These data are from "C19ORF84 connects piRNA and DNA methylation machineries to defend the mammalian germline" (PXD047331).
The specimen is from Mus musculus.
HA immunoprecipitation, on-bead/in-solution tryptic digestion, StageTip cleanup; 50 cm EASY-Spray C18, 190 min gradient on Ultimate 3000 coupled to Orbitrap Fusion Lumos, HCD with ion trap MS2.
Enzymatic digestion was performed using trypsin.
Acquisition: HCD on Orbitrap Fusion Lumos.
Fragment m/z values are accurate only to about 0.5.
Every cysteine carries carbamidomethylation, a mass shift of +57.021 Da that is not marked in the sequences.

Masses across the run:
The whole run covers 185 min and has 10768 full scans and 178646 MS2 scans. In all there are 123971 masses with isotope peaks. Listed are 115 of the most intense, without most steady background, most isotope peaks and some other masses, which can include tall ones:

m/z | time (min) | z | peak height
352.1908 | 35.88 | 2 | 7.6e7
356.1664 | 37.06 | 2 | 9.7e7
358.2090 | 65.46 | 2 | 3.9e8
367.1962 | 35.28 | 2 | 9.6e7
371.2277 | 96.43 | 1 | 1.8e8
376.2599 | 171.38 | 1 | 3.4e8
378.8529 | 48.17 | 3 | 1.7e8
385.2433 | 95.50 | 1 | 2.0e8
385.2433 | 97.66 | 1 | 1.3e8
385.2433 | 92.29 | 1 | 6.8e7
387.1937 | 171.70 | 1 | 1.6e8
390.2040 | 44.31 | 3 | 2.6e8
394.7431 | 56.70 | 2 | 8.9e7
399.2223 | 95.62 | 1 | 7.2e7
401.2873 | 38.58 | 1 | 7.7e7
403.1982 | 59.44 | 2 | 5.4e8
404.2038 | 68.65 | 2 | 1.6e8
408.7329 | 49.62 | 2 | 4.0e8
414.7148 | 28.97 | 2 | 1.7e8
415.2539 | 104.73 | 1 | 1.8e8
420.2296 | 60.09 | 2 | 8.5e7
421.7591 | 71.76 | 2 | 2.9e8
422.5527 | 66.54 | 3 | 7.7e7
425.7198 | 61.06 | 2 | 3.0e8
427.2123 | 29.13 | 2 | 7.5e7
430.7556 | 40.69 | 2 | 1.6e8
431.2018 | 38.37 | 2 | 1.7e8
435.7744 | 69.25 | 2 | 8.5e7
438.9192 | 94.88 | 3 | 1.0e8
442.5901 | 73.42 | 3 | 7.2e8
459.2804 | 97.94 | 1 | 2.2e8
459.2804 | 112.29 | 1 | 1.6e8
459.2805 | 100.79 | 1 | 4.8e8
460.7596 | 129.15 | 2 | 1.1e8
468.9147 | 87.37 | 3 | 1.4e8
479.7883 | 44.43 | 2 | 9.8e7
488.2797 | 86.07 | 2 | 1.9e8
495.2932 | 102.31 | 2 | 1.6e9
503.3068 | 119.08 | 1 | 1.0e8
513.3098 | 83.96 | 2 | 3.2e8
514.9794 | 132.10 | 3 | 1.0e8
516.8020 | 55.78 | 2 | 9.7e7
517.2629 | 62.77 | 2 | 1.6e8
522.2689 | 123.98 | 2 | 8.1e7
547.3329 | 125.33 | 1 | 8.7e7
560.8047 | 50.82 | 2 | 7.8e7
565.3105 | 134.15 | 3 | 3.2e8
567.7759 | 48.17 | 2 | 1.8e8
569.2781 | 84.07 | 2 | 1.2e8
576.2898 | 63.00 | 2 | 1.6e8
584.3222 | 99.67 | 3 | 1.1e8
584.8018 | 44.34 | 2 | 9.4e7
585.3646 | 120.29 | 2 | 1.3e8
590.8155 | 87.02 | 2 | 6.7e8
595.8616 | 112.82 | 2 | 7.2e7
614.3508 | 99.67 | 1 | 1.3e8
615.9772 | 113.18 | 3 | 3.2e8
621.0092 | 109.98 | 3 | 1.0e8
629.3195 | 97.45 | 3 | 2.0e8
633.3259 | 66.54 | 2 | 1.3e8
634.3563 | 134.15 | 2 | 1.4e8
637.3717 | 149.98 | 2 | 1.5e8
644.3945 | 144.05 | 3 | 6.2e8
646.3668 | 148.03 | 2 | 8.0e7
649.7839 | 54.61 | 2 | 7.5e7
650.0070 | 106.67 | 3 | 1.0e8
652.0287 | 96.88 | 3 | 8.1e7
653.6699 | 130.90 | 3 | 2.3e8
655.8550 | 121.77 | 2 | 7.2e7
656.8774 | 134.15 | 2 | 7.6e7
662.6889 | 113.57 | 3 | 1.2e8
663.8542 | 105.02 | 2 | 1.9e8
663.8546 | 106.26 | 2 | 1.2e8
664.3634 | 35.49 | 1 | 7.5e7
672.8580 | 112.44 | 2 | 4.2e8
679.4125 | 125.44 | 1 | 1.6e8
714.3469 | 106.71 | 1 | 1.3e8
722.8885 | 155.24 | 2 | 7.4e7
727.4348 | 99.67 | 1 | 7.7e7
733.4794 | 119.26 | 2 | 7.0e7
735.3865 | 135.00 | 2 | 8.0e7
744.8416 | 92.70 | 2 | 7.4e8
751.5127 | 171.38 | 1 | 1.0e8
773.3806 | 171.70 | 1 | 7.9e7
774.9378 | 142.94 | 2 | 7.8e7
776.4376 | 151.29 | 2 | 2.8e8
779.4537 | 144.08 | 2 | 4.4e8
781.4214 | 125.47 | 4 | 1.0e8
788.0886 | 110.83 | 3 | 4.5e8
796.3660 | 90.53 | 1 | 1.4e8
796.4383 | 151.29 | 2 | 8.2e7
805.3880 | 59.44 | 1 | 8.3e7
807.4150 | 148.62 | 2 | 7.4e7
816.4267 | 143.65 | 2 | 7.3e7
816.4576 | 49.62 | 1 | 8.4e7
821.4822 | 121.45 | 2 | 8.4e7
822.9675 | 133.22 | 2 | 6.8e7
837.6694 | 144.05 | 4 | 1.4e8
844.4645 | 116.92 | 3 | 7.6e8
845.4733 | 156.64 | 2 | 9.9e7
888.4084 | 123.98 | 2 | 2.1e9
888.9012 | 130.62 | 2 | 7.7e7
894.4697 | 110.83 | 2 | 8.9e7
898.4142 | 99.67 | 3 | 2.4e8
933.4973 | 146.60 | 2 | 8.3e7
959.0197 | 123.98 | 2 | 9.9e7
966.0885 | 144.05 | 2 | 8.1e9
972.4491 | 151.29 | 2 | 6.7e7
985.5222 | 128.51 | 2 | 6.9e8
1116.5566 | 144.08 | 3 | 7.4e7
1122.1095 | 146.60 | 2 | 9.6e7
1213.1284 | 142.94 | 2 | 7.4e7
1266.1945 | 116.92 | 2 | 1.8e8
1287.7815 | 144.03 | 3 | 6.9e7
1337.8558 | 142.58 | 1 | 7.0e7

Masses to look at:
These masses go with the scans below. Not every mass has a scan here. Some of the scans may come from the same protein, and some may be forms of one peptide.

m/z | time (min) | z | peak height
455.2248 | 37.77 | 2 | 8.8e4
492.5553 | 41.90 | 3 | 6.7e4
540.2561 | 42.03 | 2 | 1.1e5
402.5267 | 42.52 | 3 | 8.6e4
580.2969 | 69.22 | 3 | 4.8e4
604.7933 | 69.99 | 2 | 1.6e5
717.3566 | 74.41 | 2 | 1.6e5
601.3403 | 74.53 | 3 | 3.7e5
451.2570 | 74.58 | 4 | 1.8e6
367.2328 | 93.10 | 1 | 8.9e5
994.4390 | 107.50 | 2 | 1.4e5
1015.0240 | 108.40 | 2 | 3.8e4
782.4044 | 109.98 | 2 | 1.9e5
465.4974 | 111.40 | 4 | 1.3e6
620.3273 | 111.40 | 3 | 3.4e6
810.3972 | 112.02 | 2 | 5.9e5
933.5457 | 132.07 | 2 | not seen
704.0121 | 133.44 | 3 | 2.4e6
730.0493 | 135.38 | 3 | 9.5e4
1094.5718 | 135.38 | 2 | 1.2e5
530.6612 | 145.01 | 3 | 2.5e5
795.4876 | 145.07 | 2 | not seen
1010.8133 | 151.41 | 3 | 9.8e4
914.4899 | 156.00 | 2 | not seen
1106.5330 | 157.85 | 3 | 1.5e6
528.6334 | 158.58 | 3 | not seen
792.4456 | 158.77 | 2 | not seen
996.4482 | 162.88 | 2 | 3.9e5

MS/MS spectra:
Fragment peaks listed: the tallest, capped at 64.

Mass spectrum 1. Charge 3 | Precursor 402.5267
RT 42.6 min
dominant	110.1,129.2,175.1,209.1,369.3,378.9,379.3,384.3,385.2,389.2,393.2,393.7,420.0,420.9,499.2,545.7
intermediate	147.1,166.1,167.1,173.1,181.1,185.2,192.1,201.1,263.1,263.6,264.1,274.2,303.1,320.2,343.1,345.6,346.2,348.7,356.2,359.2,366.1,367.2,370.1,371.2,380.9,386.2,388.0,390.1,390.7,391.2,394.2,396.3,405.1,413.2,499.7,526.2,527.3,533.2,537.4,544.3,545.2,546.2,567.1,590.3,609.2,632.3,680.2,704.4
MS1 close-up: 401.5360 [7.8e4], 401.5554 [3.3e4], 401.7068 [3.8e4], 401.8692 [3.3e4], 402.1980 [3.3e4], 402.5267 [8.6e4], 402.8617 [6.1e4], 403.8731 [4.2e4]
Explained peaks:
- 175.1: y1 +R
- 389.2: y3 +VD
- 526.2: y4 +H
- 320.2: y5++ +L
- 348.7: y6++ +G
- 413.2: y7++ +E
- 499.2: y9++ +GD
- 378.9: y10+++ +H
- 209.1: b2 +AH
- 567.1: b6
- 680.2: b7 +L
- 371.2: y3-H2O
- 181.1: a2
- 110.1: imm H
Peptide candidates:
1. AHGDEGLHVDR (confidence 0.99)
Protein: Cullin-7 (Cul7, Q8VE73)

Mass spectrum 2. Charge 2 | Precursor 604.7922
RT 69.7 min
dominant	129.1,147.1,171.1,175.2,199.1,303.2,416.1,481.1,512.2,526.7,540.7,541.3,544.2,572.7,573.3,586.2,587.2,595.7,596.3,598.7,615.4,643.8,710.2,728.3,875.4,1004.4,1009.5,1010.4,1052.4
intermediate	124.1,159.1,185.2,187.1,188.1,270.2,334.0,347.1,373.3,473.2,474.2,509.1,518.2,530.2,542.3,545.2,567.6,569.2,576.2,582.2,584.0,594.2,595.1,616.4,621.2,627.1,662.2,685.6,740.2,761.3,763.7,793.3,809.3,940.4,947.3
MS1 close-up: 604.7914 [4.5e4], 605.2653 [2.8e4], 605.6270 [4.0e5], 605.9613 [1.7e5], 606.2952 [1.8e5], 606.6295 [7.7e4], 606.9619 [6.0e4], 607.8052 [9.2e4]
Explained peaks:
- 175.2: y1 +R
- 303.2: y2 +Q
- 416.1: y3 +L
- 544.2: y4 +Q
- 615.4: y5 +A
- 728.3: y6 +L
- 875.4: y7 +M[+15.9949]
- 1004.4: y8 +E
- 334.0: b3 +GM[+15.9949]E
- 481.1: b4 +M[+15.9949]
- 594.2: b5 +L
- 793.3: b7 +AQ
- 187.1: b2-H2O
- 576.2: b5-H2O or y9++
- 595.7: precursor-H2O++
- 545.2: y4 M+1
- 616.4: y5 M+1
Peptide candidates:
1. GM[+15.9949]EM[+15.9949]LAQLQR (confidence 0.99)
Protein: Cullin-7 (Cul7, Q8VE73)

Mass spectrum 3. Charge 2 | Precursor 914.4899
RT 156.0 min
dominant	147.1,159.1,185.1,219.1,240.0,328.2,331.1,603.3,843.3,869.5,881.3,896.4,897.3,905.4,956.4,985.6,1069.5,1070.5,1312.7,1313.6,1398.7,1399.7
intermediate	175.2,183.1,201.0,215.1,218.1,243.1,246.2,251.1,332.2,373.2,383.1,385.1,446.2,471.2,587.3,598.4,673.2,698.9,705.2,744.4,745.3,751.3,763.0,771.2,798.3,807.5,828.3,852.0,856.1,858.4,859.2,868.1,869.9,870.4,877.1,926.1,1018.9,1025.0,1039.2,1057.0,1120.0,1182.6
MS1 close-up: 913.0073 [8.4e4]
Explained peaks:
- 147.1: y1 +K
- 446.2: y3 +LW
- 673.2: y5 +LN
- 869.5: y7 +PV
- 956.4: y8 +S
- 1069.5: y9 +L
- 1312.7: y11 +NE
- 1399.7: y12 +S
- 243.1: b2 +EI
- 215.1: a2
- 905.4: precursor-H2O++
- 159.1: imm W
- 1070.5: y9 M+1
- 1313.6: y11 M+1
Peptide candidates:
1. EIWSNELSPVLNLWK (confidence 0.99)
Protein: Cytoplasmic dynein 2 heavy chain 1 (Dync2h1, Q45VK7)

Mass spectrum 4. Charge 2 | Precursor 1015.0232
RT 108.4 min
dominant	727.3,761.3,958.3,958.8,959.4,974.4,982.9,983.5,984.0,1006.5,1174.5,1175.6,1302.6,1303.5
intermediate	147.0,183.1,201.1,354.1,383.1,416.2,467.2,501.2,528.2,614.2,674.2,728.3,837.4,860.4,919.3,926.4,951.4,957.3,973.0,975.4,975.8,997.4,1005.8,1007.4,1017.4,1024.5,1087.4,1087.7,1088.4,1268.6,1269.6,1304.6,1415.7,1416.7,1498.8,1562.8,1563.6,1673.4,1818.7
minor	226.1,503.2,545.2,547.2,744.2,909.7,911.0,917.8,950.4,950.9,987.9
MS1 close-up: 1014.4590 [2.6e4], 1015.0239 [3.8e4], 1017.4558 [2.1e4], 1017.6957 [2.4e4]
Explained peaks:
- 416.2: y3 +LQR
- 545.2: y4 +E
- 674.2: y5 +E
- 761.3: y6 +S
- 860.4: y7 +V
- 974.4: y8 +N
- 1087.4: y9 +L
- 1174.5: y10 +S
- 1302.6: y11 +Q
- 1415.7: y12 +L
- 1562.8: y13 +M[+15.9949]
- 1818.7: y15 +QQ
- 958.3: y16++ +P
- 467.2: b4
- 614.2: b5 +M[+15.9949]
- 727.3: b6 +L
- 1268.6: b11
- 528.2: y4-NH3
- 744.2: y6-NH3
- 957.3: y8-NH3
- 837.4: b7-H2O
- 183.1: a2
- 1005.8: precursor-H2O++
- 728.3: b6 M+1
- 975.4: y8 M+1
- 1175.6: y10 M+1
- 1269.6: b11 M+1
- 1303.5: y11 M+1
- 1416.7: y12 M+1
- 1563.6: y13 M+1
Peptide candidates:
1. LPQQM[+15.9949]LQSLNVSEELQR (confidence 0.99)
Protein: Cullin-7 (Cul7, Q8VE73)

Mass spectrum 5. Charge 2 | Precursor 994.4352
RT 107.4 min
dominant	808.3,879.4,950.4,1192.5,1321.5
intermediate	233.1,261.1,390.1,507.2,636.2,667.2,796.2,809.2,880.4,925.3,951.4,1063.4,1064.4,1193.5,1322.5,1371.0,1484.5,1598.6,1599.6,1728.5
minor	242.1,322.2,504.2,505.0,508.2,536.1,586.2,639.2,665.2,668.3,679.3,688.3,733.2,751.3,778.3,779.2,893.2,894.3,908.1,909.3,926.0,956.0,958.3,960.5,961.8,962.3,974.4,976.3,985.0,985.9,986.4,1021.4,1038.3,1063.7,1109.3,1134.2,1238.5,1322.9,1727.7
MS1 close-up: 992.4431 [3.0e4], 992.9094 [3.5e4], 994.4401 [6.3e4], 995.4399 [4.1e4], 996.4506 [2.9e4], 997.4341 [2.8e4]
Explained peaks:
- 322.2: y2 +FR
- 507.2: y4 +GQ
- 636.2: y5 +E
- 751.3: y6 +D
- 808.3: y7 +G
- 879.4: y8 +A
- 950.4: y9 +A
- 1063.4: y10 +I
- 1192.5: y11 +E
- 1321.5: y12 +E
- 1484.5: y13 +Y
- 1598.6: y14 +N
- 1727.7: y15 +E
- 261.1: b2 +M[+15.9949]L
- 390.1: b3 +E
- 504.2: b4 +N
- 667.2: b5 +Y
- 796.2: b6 +E
- 925.3: b7 +E
- 1038.3: b8 +I
- 1109.3: b9 +A
- 733.2: y6-H2O
- 778.3: b6-H2O
- 779.2: b6-NH3
- 1021.4: b8-NH3
- 233.1: a2
- 639.2: a5
- 986.4: precursor-NH3++
- 668.3: b5 M+1
- 809.2: y7 M+1
- 880.4: y8 M+1
- 951.4: y9 M+1
- 1193.5: y11 M+1
- 1322.5: y12 M+1
- 1599.6: y14 M+1
Peptide candidates:
1. M[+15.9949]LENYEEIAAGDEGQFR (confidence 0.99)
Protein: Cullin-7 (Cul7, Q8VE73)

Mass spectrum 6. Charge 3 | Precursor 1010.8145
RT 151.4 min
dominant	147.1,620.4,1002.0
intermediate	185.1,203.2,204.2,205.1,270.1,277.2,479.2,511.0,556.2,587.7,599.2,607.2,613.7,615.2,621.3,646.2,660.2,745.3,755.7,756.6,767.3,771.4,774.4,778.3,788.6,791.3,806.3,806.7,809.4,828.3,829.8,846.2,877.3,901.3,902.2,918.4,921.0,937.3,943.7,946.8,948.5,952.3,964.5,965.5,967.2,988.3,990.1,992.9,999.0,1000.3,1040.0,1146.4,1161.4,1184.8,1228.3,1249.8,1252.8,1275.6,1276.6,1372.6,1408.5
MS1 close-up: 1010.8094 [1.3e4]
Explained peaks:
- 147.1: y1 +K
- 620.4: y6
- 806.3: y8 +SV
- 877.3: y9 +A
- 964.5: y10 +S
- 556.2: y11++ +M[+15.9949]
- 613.7: y12++ +D
- 829.8: y16++
- 1000.3: y19++ +DIL
- 902.2: b9
- 1146.4: b11 +ED
- 1372.6: b13 +IL
- 846.2: b16++ +FGN
- 621.3: y6 M+1
Peptide candidates:
1. ASPGNLSQFEDILFGNNDM[+15.9949]SASVGVM[+15.9949]GIK (confidence 0.90)
Protein: DNA mismatch repair protein Msh2 (Msh2, P43247)

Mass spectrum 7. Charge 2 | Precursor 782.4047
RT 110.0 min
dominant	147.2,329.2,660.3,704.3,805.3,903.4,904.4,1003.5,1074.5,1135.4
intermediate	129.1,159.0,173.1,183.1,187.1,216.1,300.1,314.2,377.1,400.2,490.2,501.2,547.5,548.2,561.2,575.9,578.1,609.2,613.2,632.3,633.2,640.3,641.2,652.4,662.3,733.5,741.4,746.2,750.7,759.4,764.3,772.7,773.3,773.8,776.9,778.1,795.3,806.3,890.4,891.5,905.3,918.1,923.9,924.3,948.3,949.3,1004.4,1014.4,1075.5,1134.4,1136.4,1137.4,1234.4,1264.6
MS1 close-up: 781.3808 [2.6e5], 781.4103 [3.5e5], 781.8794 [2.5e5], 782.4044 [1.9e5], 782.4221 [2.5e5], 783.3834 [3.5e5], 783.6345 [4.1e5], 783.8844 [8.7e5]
Explained peaks:
- 147.2: y1 +K
- 704.3: y8
- 805.3: y9 +T
- 904.4: y10 +V
- 1003.5: y11 +V
- 1074.5: y12 +A
- 1264.6: y13 +W[+3.9949]
- 300.1: b3 +LGE
- 490.2: b4 +W[+3.9949]
- 561.2: b5 +A
- 660.3: b6 +V
- 759.4: b7 +V
- 129.1: y1-H2O
- 741.4: b7-H2O
- 632.3: a6
- 773.3: precursor-H2O++
- 806.3: y9 M+1
- 905.3: y10 M+1
- 1004.4: y11 M+1
Peptide candidates:
1. LGEW[+3.9949]AVVTGGTDGIGK (confidence 0.90)
Protein: Very-long-chain 3-oxoacyl-CoA reductase (Hsd17b12, O70503)

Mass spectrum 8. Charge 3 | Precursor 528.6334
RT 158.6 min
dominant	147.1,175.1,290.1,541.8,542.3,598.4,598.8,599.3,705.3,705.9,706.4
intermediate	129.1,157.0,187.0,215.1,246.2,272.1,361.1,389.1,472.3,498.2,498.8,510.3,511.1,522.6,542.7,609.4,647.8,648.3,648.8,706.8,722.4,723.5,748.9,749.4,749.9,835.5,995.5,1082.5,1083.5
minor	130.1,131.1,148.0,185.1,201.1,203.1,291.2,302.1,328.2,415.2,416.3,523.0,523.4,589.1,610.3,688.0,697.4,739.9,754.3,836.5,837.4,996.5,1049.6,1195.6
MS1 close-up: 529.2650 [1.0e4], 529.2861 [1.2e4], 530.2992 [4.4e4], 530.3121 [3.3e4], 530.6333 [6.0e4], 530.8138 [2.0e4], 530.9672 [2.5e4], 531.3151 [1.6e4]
Explained peaks:
- 147.1: y1 +K
- 246.2: y2 +V
- 472.3: y4 +LL
- 609.4: y5 +H
- 722.4: y6 +L
- 835.5: y7 +I
- 995.5: y8 +C
- 498.2: y8++
- 1082.5: y9 +S
- 541.8: y9++
- 1195.6: y10 +L
- 598.4: y10++
- 647.8: y11++ +V
- 705.3: y12++ +D
- 748.9: y13++ +S
- 175.1: b2 +SS
- 290.1: b3 +D
- 389.1: b4 +V
- 589.1: b6 +LS
- 129.1: y1-H2O
- 739.9: y13-H2O++
- 157.0: b2-H2O
- 272.1: b3-H2O
- 361.1: a4
- 522.6: precursor-H2O+++
- 610.3: y5 M+1
- 723.5: y6 M+1
- 836.5: y7 M+1
- 996.5: y8 M+1
- 1083.5: y9 M+1
Peptide candidates:
1. SSDVLSCILHLLVK (confidence 0.99)
Protein: Cullin-7 (Cul7, Q8VE73)

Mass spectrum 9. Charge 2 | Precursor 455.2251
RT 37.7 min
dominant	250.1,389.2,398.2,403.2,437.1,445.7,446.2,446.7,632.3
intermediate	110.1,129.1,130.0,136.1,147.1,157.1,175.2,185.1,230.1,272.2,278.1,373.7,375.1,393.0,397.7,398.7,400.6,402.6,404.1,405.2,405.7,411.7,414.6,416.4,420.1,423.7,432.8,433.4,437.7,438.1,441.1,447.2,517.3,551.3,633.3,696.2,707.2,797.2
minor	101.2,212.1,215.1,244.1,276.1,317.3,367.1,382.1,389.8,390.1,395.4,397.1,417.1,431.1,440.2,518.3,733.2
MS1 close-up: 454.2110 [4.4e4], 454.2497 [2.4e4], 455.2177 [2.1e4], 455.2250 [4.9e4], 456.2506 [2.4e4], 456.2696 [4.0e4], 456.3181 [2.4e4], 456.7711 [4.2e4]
Explained peaks:
- 175.2: y1 +R
- 389.2: y3 +VD
- 517.3: y4 +K
- 632.3: y5 +D
- 398.2: y6++ +Y
- 278.1: b2 +NY
- 393.0: b3 +D
- 157.1: y1-H2O
- 375.1: b3-H2O
- 250.1: a2
- 446.2: precursor-H2O++
- 136.1: imm Y
- 518.3: y4 M+1
- 633.3: y5 M+1
Peptide candidates:
1. NYDKVDR (confidence 0.95)
Protein: Polyglutamine-binding protein 1 (Pqbp1, Q91VJ5)

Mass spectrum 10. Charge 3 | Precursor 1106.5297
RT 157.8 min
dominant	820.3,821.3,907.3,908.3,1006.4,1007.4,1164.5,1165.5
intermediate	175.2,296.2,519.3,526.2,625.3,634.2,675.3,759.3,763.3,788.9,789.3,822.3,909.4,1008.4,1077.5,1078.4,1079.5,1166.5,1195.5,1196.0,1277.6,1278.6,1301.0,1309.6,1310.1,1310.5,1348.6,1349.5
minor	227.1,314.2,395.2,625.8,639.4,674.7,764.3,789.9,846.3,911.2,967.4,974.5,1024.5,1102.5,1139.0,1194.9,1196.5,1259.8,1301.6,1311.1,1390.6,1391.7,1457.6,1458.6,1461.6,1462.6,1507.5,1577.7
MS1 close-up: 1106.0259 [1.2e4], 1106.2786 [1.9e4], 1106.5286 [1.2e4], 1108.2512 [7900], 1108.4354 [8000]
Explained peaks:
- 175.2: y1 +R
- 820.3: y6
- 967.4: y7 +F
- 1277.6: y22++
- 1457.6: b26++
- 1310.5: a13
- 1164.5: b11 or y20++
- 821.3: y6 M+1
Peptide candidates:
1. W[+3.9949]DGASSRPESSSSSTFQPRPAQFRPYTQR (confidence 0.35)
2. other (confidence 0.65)
Protein: Cullin-7 (Cul7, Q8VE73), if the peptide is right

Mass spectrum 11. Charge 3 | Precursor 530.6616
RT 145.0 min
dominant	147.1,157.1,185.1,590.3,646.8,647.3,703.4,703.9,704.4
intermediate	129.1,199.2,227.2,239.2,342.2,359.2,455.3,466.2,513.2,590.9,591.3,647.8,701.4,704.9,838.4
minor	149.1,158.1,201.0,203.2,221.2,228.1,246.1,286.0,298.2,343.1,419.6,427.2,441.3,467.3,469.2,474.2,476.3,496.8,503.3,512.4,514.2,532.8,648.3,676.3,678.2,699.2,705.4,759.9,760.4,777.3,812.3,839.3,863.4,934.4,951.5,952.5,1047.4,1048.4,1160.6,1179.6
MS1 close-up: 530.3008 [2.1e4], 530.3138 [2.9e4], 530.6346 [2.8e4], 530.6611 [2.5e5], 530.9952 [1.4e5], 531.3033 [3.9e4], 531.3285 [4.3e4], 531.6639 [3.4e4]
Explained peaks:
- 147.1: y1 +K
- 246.1: y2 +V
- 359.2: y3 +I
- 474.2: y4 +D
- 701.4: y6 +NI
- 838.4: y7 +H
- 419.6: y7++
- 951.5: y8 +I
- 476.3: y8++
- 532.8: y9++ +I
- 1179.6: y10 +D
- 590.3: y10++
- 646.8: y11++ +L
- 703.9: y12++ +I
- 759.9: y13++ +L
- 185.1: b2 +AL
- 298.2: b3 +I
- 129.1: y1-H2O
- 342.2: y3-NH3
- 157.1: a2
- 839.3: y7 M+1
- 952.5: y8 M+1
Peptide candidates:
1. ALILDIIHNIDIVK (confidence 0.99)
Protein: Cytoplasmic dynein 2 heavy chain 1 (Dync2h1, Q45VK7)

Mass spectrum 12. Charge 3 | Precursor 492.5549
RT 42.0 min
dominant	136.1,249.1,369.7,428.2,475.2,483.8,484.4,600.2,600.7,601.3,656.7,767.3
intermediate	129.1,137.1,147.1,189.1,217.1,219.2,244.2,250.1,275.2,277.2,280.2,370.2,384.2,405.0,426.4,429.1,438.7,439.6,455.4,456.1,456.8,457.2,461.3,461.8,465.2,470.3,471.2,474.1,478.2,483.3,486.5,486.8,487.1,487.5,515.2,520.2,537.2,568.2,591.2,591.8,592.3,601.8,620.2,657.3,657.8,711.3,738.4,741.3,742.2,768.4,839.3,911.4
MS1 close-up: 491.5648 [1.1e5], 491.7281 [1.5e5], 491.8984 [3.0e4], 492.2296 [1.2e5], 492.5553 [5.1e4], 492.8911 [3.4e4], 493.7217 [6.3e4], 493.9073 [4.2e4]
Explained peaks:
- 147.1: y1 +K
- 275.2: y2 +K
- 767.3: y6
- 384.2: y6++
- 911.4: y8 +GS
- 520.2: y9++ +Q
- 600.2: y10++ +C
- 656.7: y11++ +L
- 277.2: b2 +YL
- 249.1: a2
- 486.8: precursor-H2O+++
- 136.1: imm Y
- 768.4: y6 M+1
Peptide candidates:
1. YLCQGSSEEM[+15.9949]KK (confidence 0.99)
Protein: Cullin-7 (Cul7, Q8VE73)

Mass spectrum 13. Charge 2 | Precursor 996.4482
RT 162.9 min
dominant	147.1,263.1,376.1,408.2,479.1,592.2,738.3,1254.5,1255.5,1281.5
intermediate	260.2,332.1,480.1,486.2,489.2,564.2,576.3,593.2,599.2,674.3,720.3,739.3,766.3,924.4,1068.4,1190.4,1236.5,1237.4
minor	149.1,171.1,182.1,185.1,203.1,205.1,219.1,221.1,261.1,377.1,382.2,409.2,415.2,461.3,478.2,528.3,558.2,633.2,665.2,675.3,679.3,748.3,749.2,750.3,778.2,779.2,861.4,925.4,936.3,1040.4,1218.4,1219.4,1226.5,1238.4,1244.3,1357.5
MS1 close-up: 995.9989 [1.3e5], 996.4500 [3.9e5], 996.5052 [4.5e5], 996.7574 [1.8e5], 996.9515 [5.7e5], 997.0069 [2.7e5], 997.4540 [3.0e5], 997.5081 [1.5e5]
Explained peaks:
- 147.1: y1 +Q
- 260.2: y2 +I
- 478.2: y4 +M[+15.9949]A
- 738.3: y6 +PY
- 924.4: y7 +W
- 263.1: b2 +DM[+15.9949]
- 376.1: b3 +L
- 489.2: b4 +L
- 576.3: b5 +S
- 633.2: b6 +G
- 720.3: b7 +S
- 1068.4: b10 +SFN
- 1254.5: b11 +W
- 558.2: b5-H2O
- 936.3: b9-H2O
- 1236.5: b11-H2O
- 1040.4: a10
- 461.3: a4 or y4-NH3
- 377.1: b3 M+1
- 739.3: y6 M+1
- 925.4: y7 M+1
- 1255.5: b11 M+1
Peptide candidates:
1. DM[+15.9949]LLSGSSFNWPYM[+15.9949]AIQ (confidence 0.99)
Protein: COUP transcription factor 2 (Nr2f2, P43135)

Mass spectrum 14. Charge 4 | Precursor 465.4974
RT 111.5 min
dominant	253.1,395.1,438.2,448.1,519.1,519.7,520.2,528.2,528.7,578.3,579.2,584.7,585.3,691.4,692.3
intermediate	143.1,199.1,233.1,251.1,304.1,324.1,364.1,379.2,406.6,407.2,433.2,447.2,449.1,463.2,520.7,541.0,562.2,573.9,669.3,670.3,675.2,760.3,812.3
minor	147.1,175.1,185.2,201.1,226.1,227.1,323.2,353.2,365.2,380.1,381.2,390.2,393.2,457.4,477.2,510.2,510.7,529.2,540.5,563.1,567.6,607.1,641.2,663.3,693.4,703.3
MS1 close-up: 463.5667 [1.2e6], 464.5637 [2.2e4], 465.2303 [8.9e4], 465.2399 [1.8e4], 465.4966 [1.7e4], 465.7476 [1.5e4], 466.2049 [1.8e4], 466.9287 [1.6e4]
Explained peaks:
- 175.1: y1 +R
- 304.1: y2 +E
- 433.2: y3 +E
- 562.2: y4 +E
- 675.2: y5 +L
- 812.3: y6 +H
- 406.6: y6++
- 528.2: y8++ +QD
- 584.7: y9++ +L
- 641.2: y10++ +L
- 251.1: b2 +LH
- 364.1: b3 +I
- 463.2: b4 +V
- 578.3: b5 +D
- 691.4: b6 +L
- 233.1: b2-H2O
- 365.2: b3 M+1
- 563.1: y4 M+1
- 579.2: b5 M+1
- 692.3: b6 M+1
Peptide candidates:
1. LHIVDLLQDHLEEER (confidence 0.99)
Protein: Cullin-7 (Cul7, Q8VE73)

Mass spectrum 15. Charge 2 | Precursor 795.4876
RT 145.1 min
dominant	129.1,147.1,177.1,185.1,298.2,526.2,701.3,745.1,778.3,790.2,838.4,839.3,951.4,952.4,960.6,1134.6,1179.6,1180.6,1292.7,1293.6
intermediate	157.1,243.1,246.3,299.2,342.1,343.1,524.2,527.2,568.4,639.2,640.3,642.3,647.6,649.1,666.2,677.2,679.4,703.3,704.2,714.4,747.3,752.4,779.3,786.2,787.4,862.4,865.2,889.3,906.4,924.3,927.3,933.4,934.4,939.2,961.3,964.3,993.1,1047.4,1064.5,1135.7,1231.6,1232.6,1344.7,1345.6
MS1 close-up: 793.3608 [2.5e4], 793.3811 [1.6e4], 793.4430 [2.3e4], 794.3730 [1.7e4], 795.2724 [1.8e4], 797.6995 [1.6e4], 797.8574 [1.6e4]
The same neutral mass as scan 11, at another charge and at about the same time. Recurring here: scan 11's b2, b3, y1, y6, y7, y8 and y10.
Explained peaks:
- 147.1: y1 +K
- 701.3: y6
- 838.4: y7 +H
- 951.4: y8 +I
- 1064.5: y9 +I
- 1179.6: y10 +D
- 1292.7: y11 +L
- 703.3: y12++ +I
- 185.1: b2 +AL
- 298.2: b3 +I
- 526.2: b5 +LD
- 639.2: b6 +I
- 752.4: b7 +I
- 1231.6: b11
- 1344.7: b12 +I
- 129.1: y1-H2O
- 342.1: y3-NH3
- 157.1: a2
- 786.2: precursor-H2O++
- 952.4: y8 M+1
- 1180.6: y10 M+1
- 1232.6: b11 M+1
- 1293.6: y11 M+1
- 1345.6: b12 M+1
Peptide candidates:
1. ALILDIIHNIDIVK (confidence 0.99)
Protein: Cytoplasmic dynein 2 heavy chain 1 (Dync2h1, Q45VK7)

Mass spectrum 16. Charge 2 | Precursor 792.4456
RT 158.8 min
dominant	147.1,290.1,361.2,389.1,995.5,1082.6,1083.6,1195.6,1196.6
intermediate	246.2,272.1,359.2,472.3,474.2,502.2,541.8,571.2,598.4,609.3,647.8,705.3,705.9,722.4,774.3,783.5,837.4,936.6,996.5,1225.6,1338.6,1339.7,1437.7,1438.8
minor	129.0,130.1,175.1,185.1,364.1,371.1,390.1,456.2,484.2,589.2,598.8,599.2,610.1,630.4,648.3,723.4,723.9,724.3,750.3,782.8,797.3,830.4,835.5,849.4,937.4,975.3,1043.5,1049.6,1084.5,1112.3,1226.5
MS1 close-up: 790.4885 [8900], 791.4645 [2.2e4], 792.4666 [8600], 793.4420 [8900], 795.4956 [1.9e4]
The same neutral mass as scan 8, at another charge and at about the same time. Shared peaks include scan 8's y6, y7, y8, y9, y9++, y10, y10++ and y11++.
Explained peaks:
- 246.2: y2 +VK
- 359.2: y3 +L
- 472.3: y4 +L
- 609.3: y5 +H
- 722.4: y6 +L
- 835.5: y7 +I
- 995.5: y8 +C
- 1082.6: y9 +S
- 541.8: y9++
- 1195.6: y10 +L
- 598.4: y10++
- 647.8: y11++ +V
- 705.9: y12++ +D
- 175.1: b2 +SS
- 290.1: b3 +D
- 389.1: b4 +V
- 502.2: b5 +L
- 589.2: b6 +S
- 975.3: b9 +CIL
- 1112.3: b10 +H
- 1225.6: b11 +L
- 1338.6: b12 +L
- 1437.7: b13 +V
- 129.0: y1-H2O
- 130.1: y1-NH3
- 272.1: b3-H2O
- 371.1: b4-H2O
- 484.2: b5-H2O
- 571.2: b6-H2O
- 361.2: a4
- 474.2: a5
- 147.1: y1 or a2
- 783.5: precursor-H2O++
- 390.1: b4 M+1
- 610.1: y5 M+1
- 723.4: y6 M+1
- 996.5: y8 M+1
- 1083.6: y9 M+1
- 1196.6: y10 M+1
- 1226.5: b11 M+1
- 1339.7: b12 M+1
- 1438.8: b13 M+1
Peptide candidates:
1. SSDVLSCILHLLVK (confidence 0.99)
Protein: Cullin-7 (Cul7, Q8VE73)

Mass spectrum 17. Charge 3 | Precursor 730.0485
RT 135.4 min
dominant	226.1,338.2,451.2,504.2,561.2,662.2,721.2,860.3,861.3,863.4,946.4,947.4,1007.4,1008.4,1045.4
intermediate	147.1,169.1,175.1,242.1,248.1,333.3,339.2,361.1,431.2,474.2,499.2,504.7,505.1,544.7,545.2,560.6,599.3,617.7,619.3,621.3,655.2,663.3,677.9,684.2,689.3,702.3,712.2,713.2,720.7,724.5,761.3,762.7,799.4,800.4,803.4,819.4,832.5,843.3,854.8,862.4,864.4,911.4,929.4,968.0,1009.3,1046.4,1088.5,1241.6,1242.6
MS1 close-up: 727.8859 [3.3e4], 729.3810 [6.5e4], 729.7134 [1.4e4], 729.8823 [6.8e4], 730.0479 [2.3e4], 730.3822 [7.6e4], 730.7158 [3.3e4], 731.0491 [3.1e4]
Explained peaks:
- 147.1: y1 +K
- 248.1: y2 +T
- 662.2: y6
- 761.3: y7 +V
- 832.5: y8 +A
- 946.4: y9 +N
- 1045.4: y10 +V
- 561.2: b6
- 689.3: b7 +Q
- 621.3: y12++ or b12++
- 929.4: b9-NH3 or y9-NH3
- 1241.6: y12 or b12
- 663.3: y6 M+1
- 947.4: y9 M+1
- 1046.4: y10 M+1
Peptide candidates:
1. ASAFALQEQPVVNAVIDDATK with an M+1 precursor (confidence 0.85)
2. other (confidence 0.15)
Protein: Dihydrolipoyllysine-residue succinyltransferase component of 2-oxoglutarate dehydrogenase complex, mitochondrial (Dlst, Q9D2G2)

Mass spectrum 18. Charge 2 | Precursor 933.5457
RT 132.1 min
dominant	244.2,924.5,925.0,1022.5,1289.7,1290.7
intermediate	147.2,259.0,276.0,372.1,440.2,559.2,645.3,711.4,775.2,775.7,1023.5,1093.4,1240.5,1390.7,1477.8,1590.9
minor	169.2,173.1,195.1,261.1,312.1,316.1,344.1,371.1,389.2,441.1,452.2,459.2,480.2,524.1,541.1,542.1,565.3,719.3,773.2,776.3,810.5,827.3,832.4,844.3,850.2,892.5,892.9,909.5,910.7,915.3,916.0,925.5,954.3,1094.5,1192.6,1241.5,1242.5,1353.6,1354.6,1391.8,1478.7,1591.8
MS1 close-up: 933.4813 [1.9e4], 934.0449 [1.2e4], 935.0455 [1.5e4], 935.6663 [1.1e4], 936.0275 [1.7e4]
Explained peaks:
- 147.2: y1 +K
- 244.2: y2 +P
- 440.2: y4 +PV
- 711.4: y7 +GTI
- 810.5: y8 +V
- 909.5: y9 +V
- 1022.5: y10 +I
- 1192.6: y12 +GI
- 1289.7: y13 +P
- 645.3: y13++
- 1390.7: y14 +T
- 1477.8: y15 +S
- 1590.9: y16 +L
- 276.0: b2 +QM[+15.9949]
- 389.2: b3 +L
- 844.3: b8
- 892.5: y9-NH3
- 259.0: b2-NH3
- 371.1: b3-H2O
- 372.1: b3-NH3
- 459.2: b4-NH3
- 559.2: b5-H2O
- 827.3: b8-NH3
- 924.5: precursor-H2O++
- 441.1: y4 M+1
- 910.7: y9 M+1
- 1023.5: y10 M+1
- 1290.7: y13 M+1
- 1391.8: y14 M+1
- 1478.7: y15 M+1
- 1591.8: y16 M+1
Peptide candidates:
1. QM[+15.9949]LSTPGIIVVGTIPVPK (confidence 0.99)
Protein: Cancer-related nucleoside-triphosphatase homolog (Ntpcr, Q9CQA9)

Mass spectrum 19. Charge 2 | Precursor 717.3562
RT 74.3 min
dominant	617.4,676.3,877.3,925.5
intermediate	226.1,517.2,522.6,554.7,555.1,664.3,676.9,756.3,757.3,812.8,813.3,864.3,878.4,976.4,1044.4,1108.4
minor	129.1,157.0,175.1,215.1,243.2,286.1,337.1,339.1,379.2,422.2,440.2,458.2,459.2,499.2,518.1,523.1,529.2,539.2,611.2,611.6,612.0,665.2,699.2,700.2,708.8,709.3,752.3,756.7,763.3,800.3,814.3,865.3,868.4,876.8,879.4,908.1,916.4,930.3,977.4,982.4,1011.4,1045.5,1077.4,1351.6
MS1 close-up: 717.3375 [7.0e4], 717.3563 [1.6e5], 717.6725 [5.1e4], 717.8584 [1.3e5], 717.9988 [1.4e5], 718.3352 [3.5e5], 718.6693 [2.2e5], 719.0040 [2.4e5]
Explained peaks:
- 175.1: y1 +R
- 517.2: y5
- 664.3: y6 +M[+15.9949]
- 763.3: y7 +V
- 877.3: y8 +N
- 976.4: y9 +V
- 1077.4: y10 +T
- 243.2: b2 +EL
- 458.2: b4 +NT
- 157.0: y1-H2O
- 499.2: y5-H2O
- 339.1: b3-H2O
- 440.2: b4-H2O
- 215.1: a2
- 529.2: a5
- 518.1: y5 M+1
- 665.2: y6 M+1
- 878.4: y8 M+1
- 977.4: y9 M+1
Peptide candidates:
1. ELNTVNVM[+15.9949]PSASR (confidence 0.99)
Protein: Cullin-7 (Cul7, Q8VE73) (or a close relative)

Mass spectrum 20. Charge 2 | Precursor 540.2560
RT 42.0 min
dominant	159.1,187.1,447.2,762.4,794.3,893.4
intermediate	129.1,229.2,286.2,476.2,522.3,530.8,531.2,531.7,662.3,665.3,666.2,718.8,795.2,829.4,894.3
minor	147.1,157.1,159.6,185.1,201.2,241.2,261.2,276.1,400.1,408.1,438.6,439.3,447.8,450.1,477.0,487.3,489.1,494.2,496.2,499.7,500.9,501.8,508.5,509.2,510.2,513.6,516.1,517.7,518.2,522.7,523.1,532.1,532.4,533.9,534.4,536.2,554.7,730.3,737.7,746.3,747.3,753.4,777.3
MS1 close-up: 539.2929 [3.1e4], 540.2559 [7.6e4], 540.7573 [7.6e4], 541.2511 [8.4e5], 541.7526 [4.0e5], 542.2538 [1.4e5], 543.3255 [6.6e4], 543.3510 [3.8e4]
Explained peaks:
- 147.1: y1 +K
- 261.2: y2 +N
- 408.1: y3 +M[+15.9949]
- 536.2: y4 +Q
- 665.3: y5 +E
- 794.3: y6 +E
- 893.4: y7 +V
- 447.2: y7++
- 187.1: b2 +SV
- 286.2: b3 +V
- 129.1: y1-H2O
- 518.2: y4-H2O
- 777.3: y6-NH3
- 159.1: a2
- 531.2: precursor-H2O++
- 666.2: y5 M+1
- 795.2: y6 M+1
- 894.3: y7 M+1
Peptide candidates:
1. SVVEEQM[+15.9949]NK (confidence 0.99)
Protein: Cullin-7 (Cul7, Q8VE73)

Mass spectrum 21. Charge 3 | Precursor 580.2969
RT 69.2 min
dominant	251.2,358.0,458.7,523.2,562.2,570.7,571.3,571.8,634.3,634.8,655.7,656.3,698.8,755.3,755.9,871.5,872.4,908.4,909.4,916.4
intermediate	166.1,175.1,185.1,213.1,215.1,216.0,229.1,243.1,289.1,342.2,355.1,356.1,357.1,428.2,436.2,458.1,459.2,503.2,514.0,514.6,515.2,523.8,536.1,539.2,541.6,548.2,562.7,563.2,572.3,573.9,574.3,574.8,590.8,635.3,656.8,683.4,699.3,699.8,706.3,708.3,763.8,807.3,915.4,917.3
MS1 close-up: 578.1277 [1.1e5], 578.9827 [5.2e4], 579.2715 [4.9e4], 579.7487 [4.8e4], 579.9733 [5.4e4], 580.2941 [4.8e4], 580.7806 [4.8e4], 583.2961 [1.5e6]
Explained peaks:
- 683.4: y6
- 514.6: y9++ +TDE
- 571.8: y11++ +GG
- 655.7: y13++ +PA
- 706.3: y14++ +T
- 763.8: y16++ +GG
- 213.1: b2 +DP
- 428.2: b5 +GGT
- 185.1: a2
- 574.3: precursor-H2O+++
Peptide candidates:
1. DPGGTPAGGTDEPPKLTK with an M+1 precursor (confidence 0.70)
2. other (confidence 0.30)
Protein: B-cell CLL/lymphoma 7 protein family member C (Bcl7c, O08664), if the peptide is right

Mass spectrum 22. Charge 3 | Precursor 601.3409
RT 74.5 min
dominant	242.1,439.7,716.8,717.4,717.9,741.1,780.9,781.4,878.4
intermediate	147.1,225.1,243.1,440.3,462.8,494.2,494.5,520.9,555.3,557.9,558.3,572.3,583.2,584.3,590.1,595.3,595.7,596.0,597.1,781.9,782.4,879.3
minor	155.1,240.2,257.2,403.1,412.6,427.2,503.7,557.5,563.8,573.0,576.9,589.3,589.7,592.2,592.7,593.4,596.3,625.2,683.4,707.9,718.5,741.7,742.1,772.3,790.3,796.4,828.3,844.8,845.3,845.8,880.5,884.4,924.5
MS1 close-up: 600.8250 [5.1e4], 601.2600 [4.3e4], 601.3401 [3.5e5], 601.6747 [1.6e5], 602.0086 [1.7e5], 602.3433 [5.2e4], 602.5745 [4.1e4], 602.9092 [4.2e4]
Explained peaks:
- 147.1: y1 +K
- 494.2: y4 +TFV
- 781.4: y7 +SAE
- 878.4: y8 +P
- 439.7: y8++
- 503.7: y9++ +K
- 716.8: y13++
- 780.9: y14++ +K
- 845.3: y15++ +Q
- 563.8: y15+++
- 242.1: b2 +IQ
- 796.4: b7
- 924.5: b8 +K
- 462.8: b8++
- 555.3: b10++ +PS
- 828.3: b15++
- 595.7: precursor-H2O+++
- 879.3: y8 M+1
Peptide candidates:
1. IQKPTLDKPSAETFVK (confidence 0.99)
Protein: Very-long-chain 3-oxoacyl-CoA reductase (Hsd17b12, O70503)

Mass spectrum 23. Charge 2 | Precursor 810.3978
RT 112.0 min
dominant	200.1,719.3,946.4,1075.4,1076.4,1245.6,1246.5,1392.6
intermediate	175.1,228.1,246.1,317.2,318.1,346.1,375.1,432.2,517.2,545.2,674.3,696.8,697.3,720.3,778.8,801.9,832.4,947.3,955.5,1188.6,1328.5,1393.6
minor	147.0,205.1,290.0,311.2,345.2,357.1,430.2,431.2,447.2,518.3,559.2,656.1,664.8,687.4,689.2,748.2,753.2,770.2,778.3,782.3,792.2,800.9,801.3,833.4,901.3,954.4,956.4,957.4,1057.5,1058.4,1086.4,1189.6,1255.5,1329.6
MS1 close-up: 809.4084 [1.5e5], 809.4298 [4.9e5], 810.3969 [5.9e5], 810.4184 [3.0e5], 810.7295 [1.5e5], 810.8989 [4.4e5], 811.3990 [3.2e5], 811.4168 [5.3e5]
Explained peaks:
- 175.1: y1 +R
- 246.1: y2 +A
- 317.2: y3 +A
- 430.2: y4 +L
- 559.2: y5 +E
- 719.3: y6 +C
- 832.4: y7 +I
- 946.4: y8 +N
- 1075.4: y9 +E
- 1188.6: y10 +I
- 1245.6: y11 +G
- 1392.6: y12 +M[+15.9949]
- 696.8: y12++
- 228.1: b2 +NI
- 375.1: b3 +M[+15.9949]
- 432.2: b4 +G
- 545.2: b5 +I
- 674.3: b6 +E
- 901.3: b8 +NI
- 1057.5: y9-H2O
- 357.1: b3-H2O
- 656.1: b6-H2O
- 770.2: b7-H2O
- 200.1: a2
- 517.2: a5
- 801.3: precursor-H2O++
- 720.3: y6 M+1
- 833.4: y7 M+1
- 947.3: y8 M+1
- 1076.4: y9 M+1
- 1189.6: y10 M+1
- 1246.5: y11 M+1
- 1393.6: y12 M+1
Peptide candidates:
1. NIM[+15.9949]GIENICELAAR (confidence 0.99)
Protein: COUP transcription factor 2 (Nr2f2, P43135) (or a close relative)

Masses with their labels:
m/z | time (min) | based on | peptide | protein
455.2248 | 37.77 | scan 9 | NYDKVDR | Pqbp1
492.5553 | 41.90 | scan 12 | YLCQGSSEEM[+15.9949]KK | Cul7
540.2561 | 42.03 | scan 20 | SVVEEQM[+15.9949]NK | Cul7
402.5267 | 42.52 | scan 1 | AHGDEGLHVDR | Cul7
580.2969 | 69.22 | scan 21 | DPGGTPAGGTDEPPKLTK with an M+1 precursor (uncertain) | Bcl7c, if the peptide is right
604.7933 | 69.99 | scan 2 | GM[+15.9949]EM[+15.9949]LAQLQR | Cul7
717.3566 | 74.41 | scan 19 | ELNTVNVM[+15.9949]PSASR | Cul7 (or a close relative)
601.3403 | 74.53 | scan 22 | IQKPTLDKPSAETFVK | Hsd17b12
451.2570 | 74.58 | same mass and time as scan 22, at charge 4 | IQKPTLDKPSAETFVK | Hsd17b12
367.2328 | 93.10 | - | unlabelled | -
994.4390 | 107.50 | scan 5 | M[+15.9949]LENYEEIAAGDEGQFR | Cul7
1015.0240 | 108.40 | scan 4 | LPQQM[+15.9949]LQSLNVSEELQR | Cul7
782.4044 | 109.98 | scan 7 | LGEW[+3.9949]AVVTGGTDGIGK | Hsd17b12
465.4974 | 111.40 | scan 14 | LHIVDLLQDHLEEER | Cul7
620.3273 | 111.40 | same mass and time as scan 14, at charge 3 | LHIVDLLQDHLEEER | Cul7
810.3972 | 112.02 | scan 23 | NIM[+15.9949]GIENICELAAR | Nr2f2 (or a close relative)
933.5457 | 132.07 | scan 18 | QM[+15.9949]LSTPGIIVVGTIPVPK | Ntpcr
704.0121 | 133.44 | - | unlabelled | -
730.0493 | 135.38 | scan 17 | ASAFALQEQPVVNAVIDDATK with an M+1 precursor | Dlst
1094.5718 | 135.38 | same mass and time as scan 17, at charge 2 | ASAFALQEQPVVNAVIDDATK with an M+1 precursor | Dlst
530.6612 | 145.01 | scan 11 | ALILDIIHNIDIVK | Dync2h1
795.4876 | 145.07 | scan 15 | ALILDIIHNIDIVK | Dync2h1
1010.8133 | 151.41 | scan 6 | ASPGNLSQFEDILFGNNDM[+15.9949]SASVGVM[+15.9949]GIK | Msh2
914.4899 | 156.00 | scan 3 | EIWSNELSPVLNLWK | Dync2h1
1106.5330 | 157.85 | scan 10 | W[+3.9949]DGASSRPESSSSSTFQPRPAQFRPYTQR (only a guess) | Cul7, if the peptide is right
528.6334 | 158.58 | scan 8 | SSDVLSCILHLLVK | Cul7
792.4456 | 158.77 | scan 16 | SSDVLSCILHLLVK | Cul7
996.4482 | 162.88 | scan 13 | DM[+15.9949]LLSGSSFNWPYM[+15.9949]AIQ | Nr2f2

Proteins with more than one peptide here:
- Scans 1, 2, 4, 5, 8, 12, 14, 16, 19 and 20: 9 peptides of Cullin-7 (Cul7, Q8VE73). These scans cover residues 374-390, 499-513, 805-816, 898-910, 1128-1136, 1217-1226, 1279-1295, 1568-1578 and 1609-1622 of its 1689 residues. 1 of the peptides could also come from a close relative. Scan 10 may belong here too.
- Scans 3, 11 and 15: 2 peptides of Cytoplasmic dynein 2 heavy chain 1 (Dync2h1, Q45VK7). These scans cover residues 1598-1611 and 4033-4047 of its 4306 residues.
- Scans 7 and 22: 2 peptides of Very-long-chain 3-oxoacyl-CoA reductase (Hsd17b12, O70503). These scans cover residues 49-64 and 242-257 of its 312 residues.
- Scans 13 and 23: 2 peptides of COUP transcription factor 2 (Nr2f2, P43135). These scans cover residues 205-218 and 398-414 of its 414 residues. 1 of the peptides could also come from a close relative.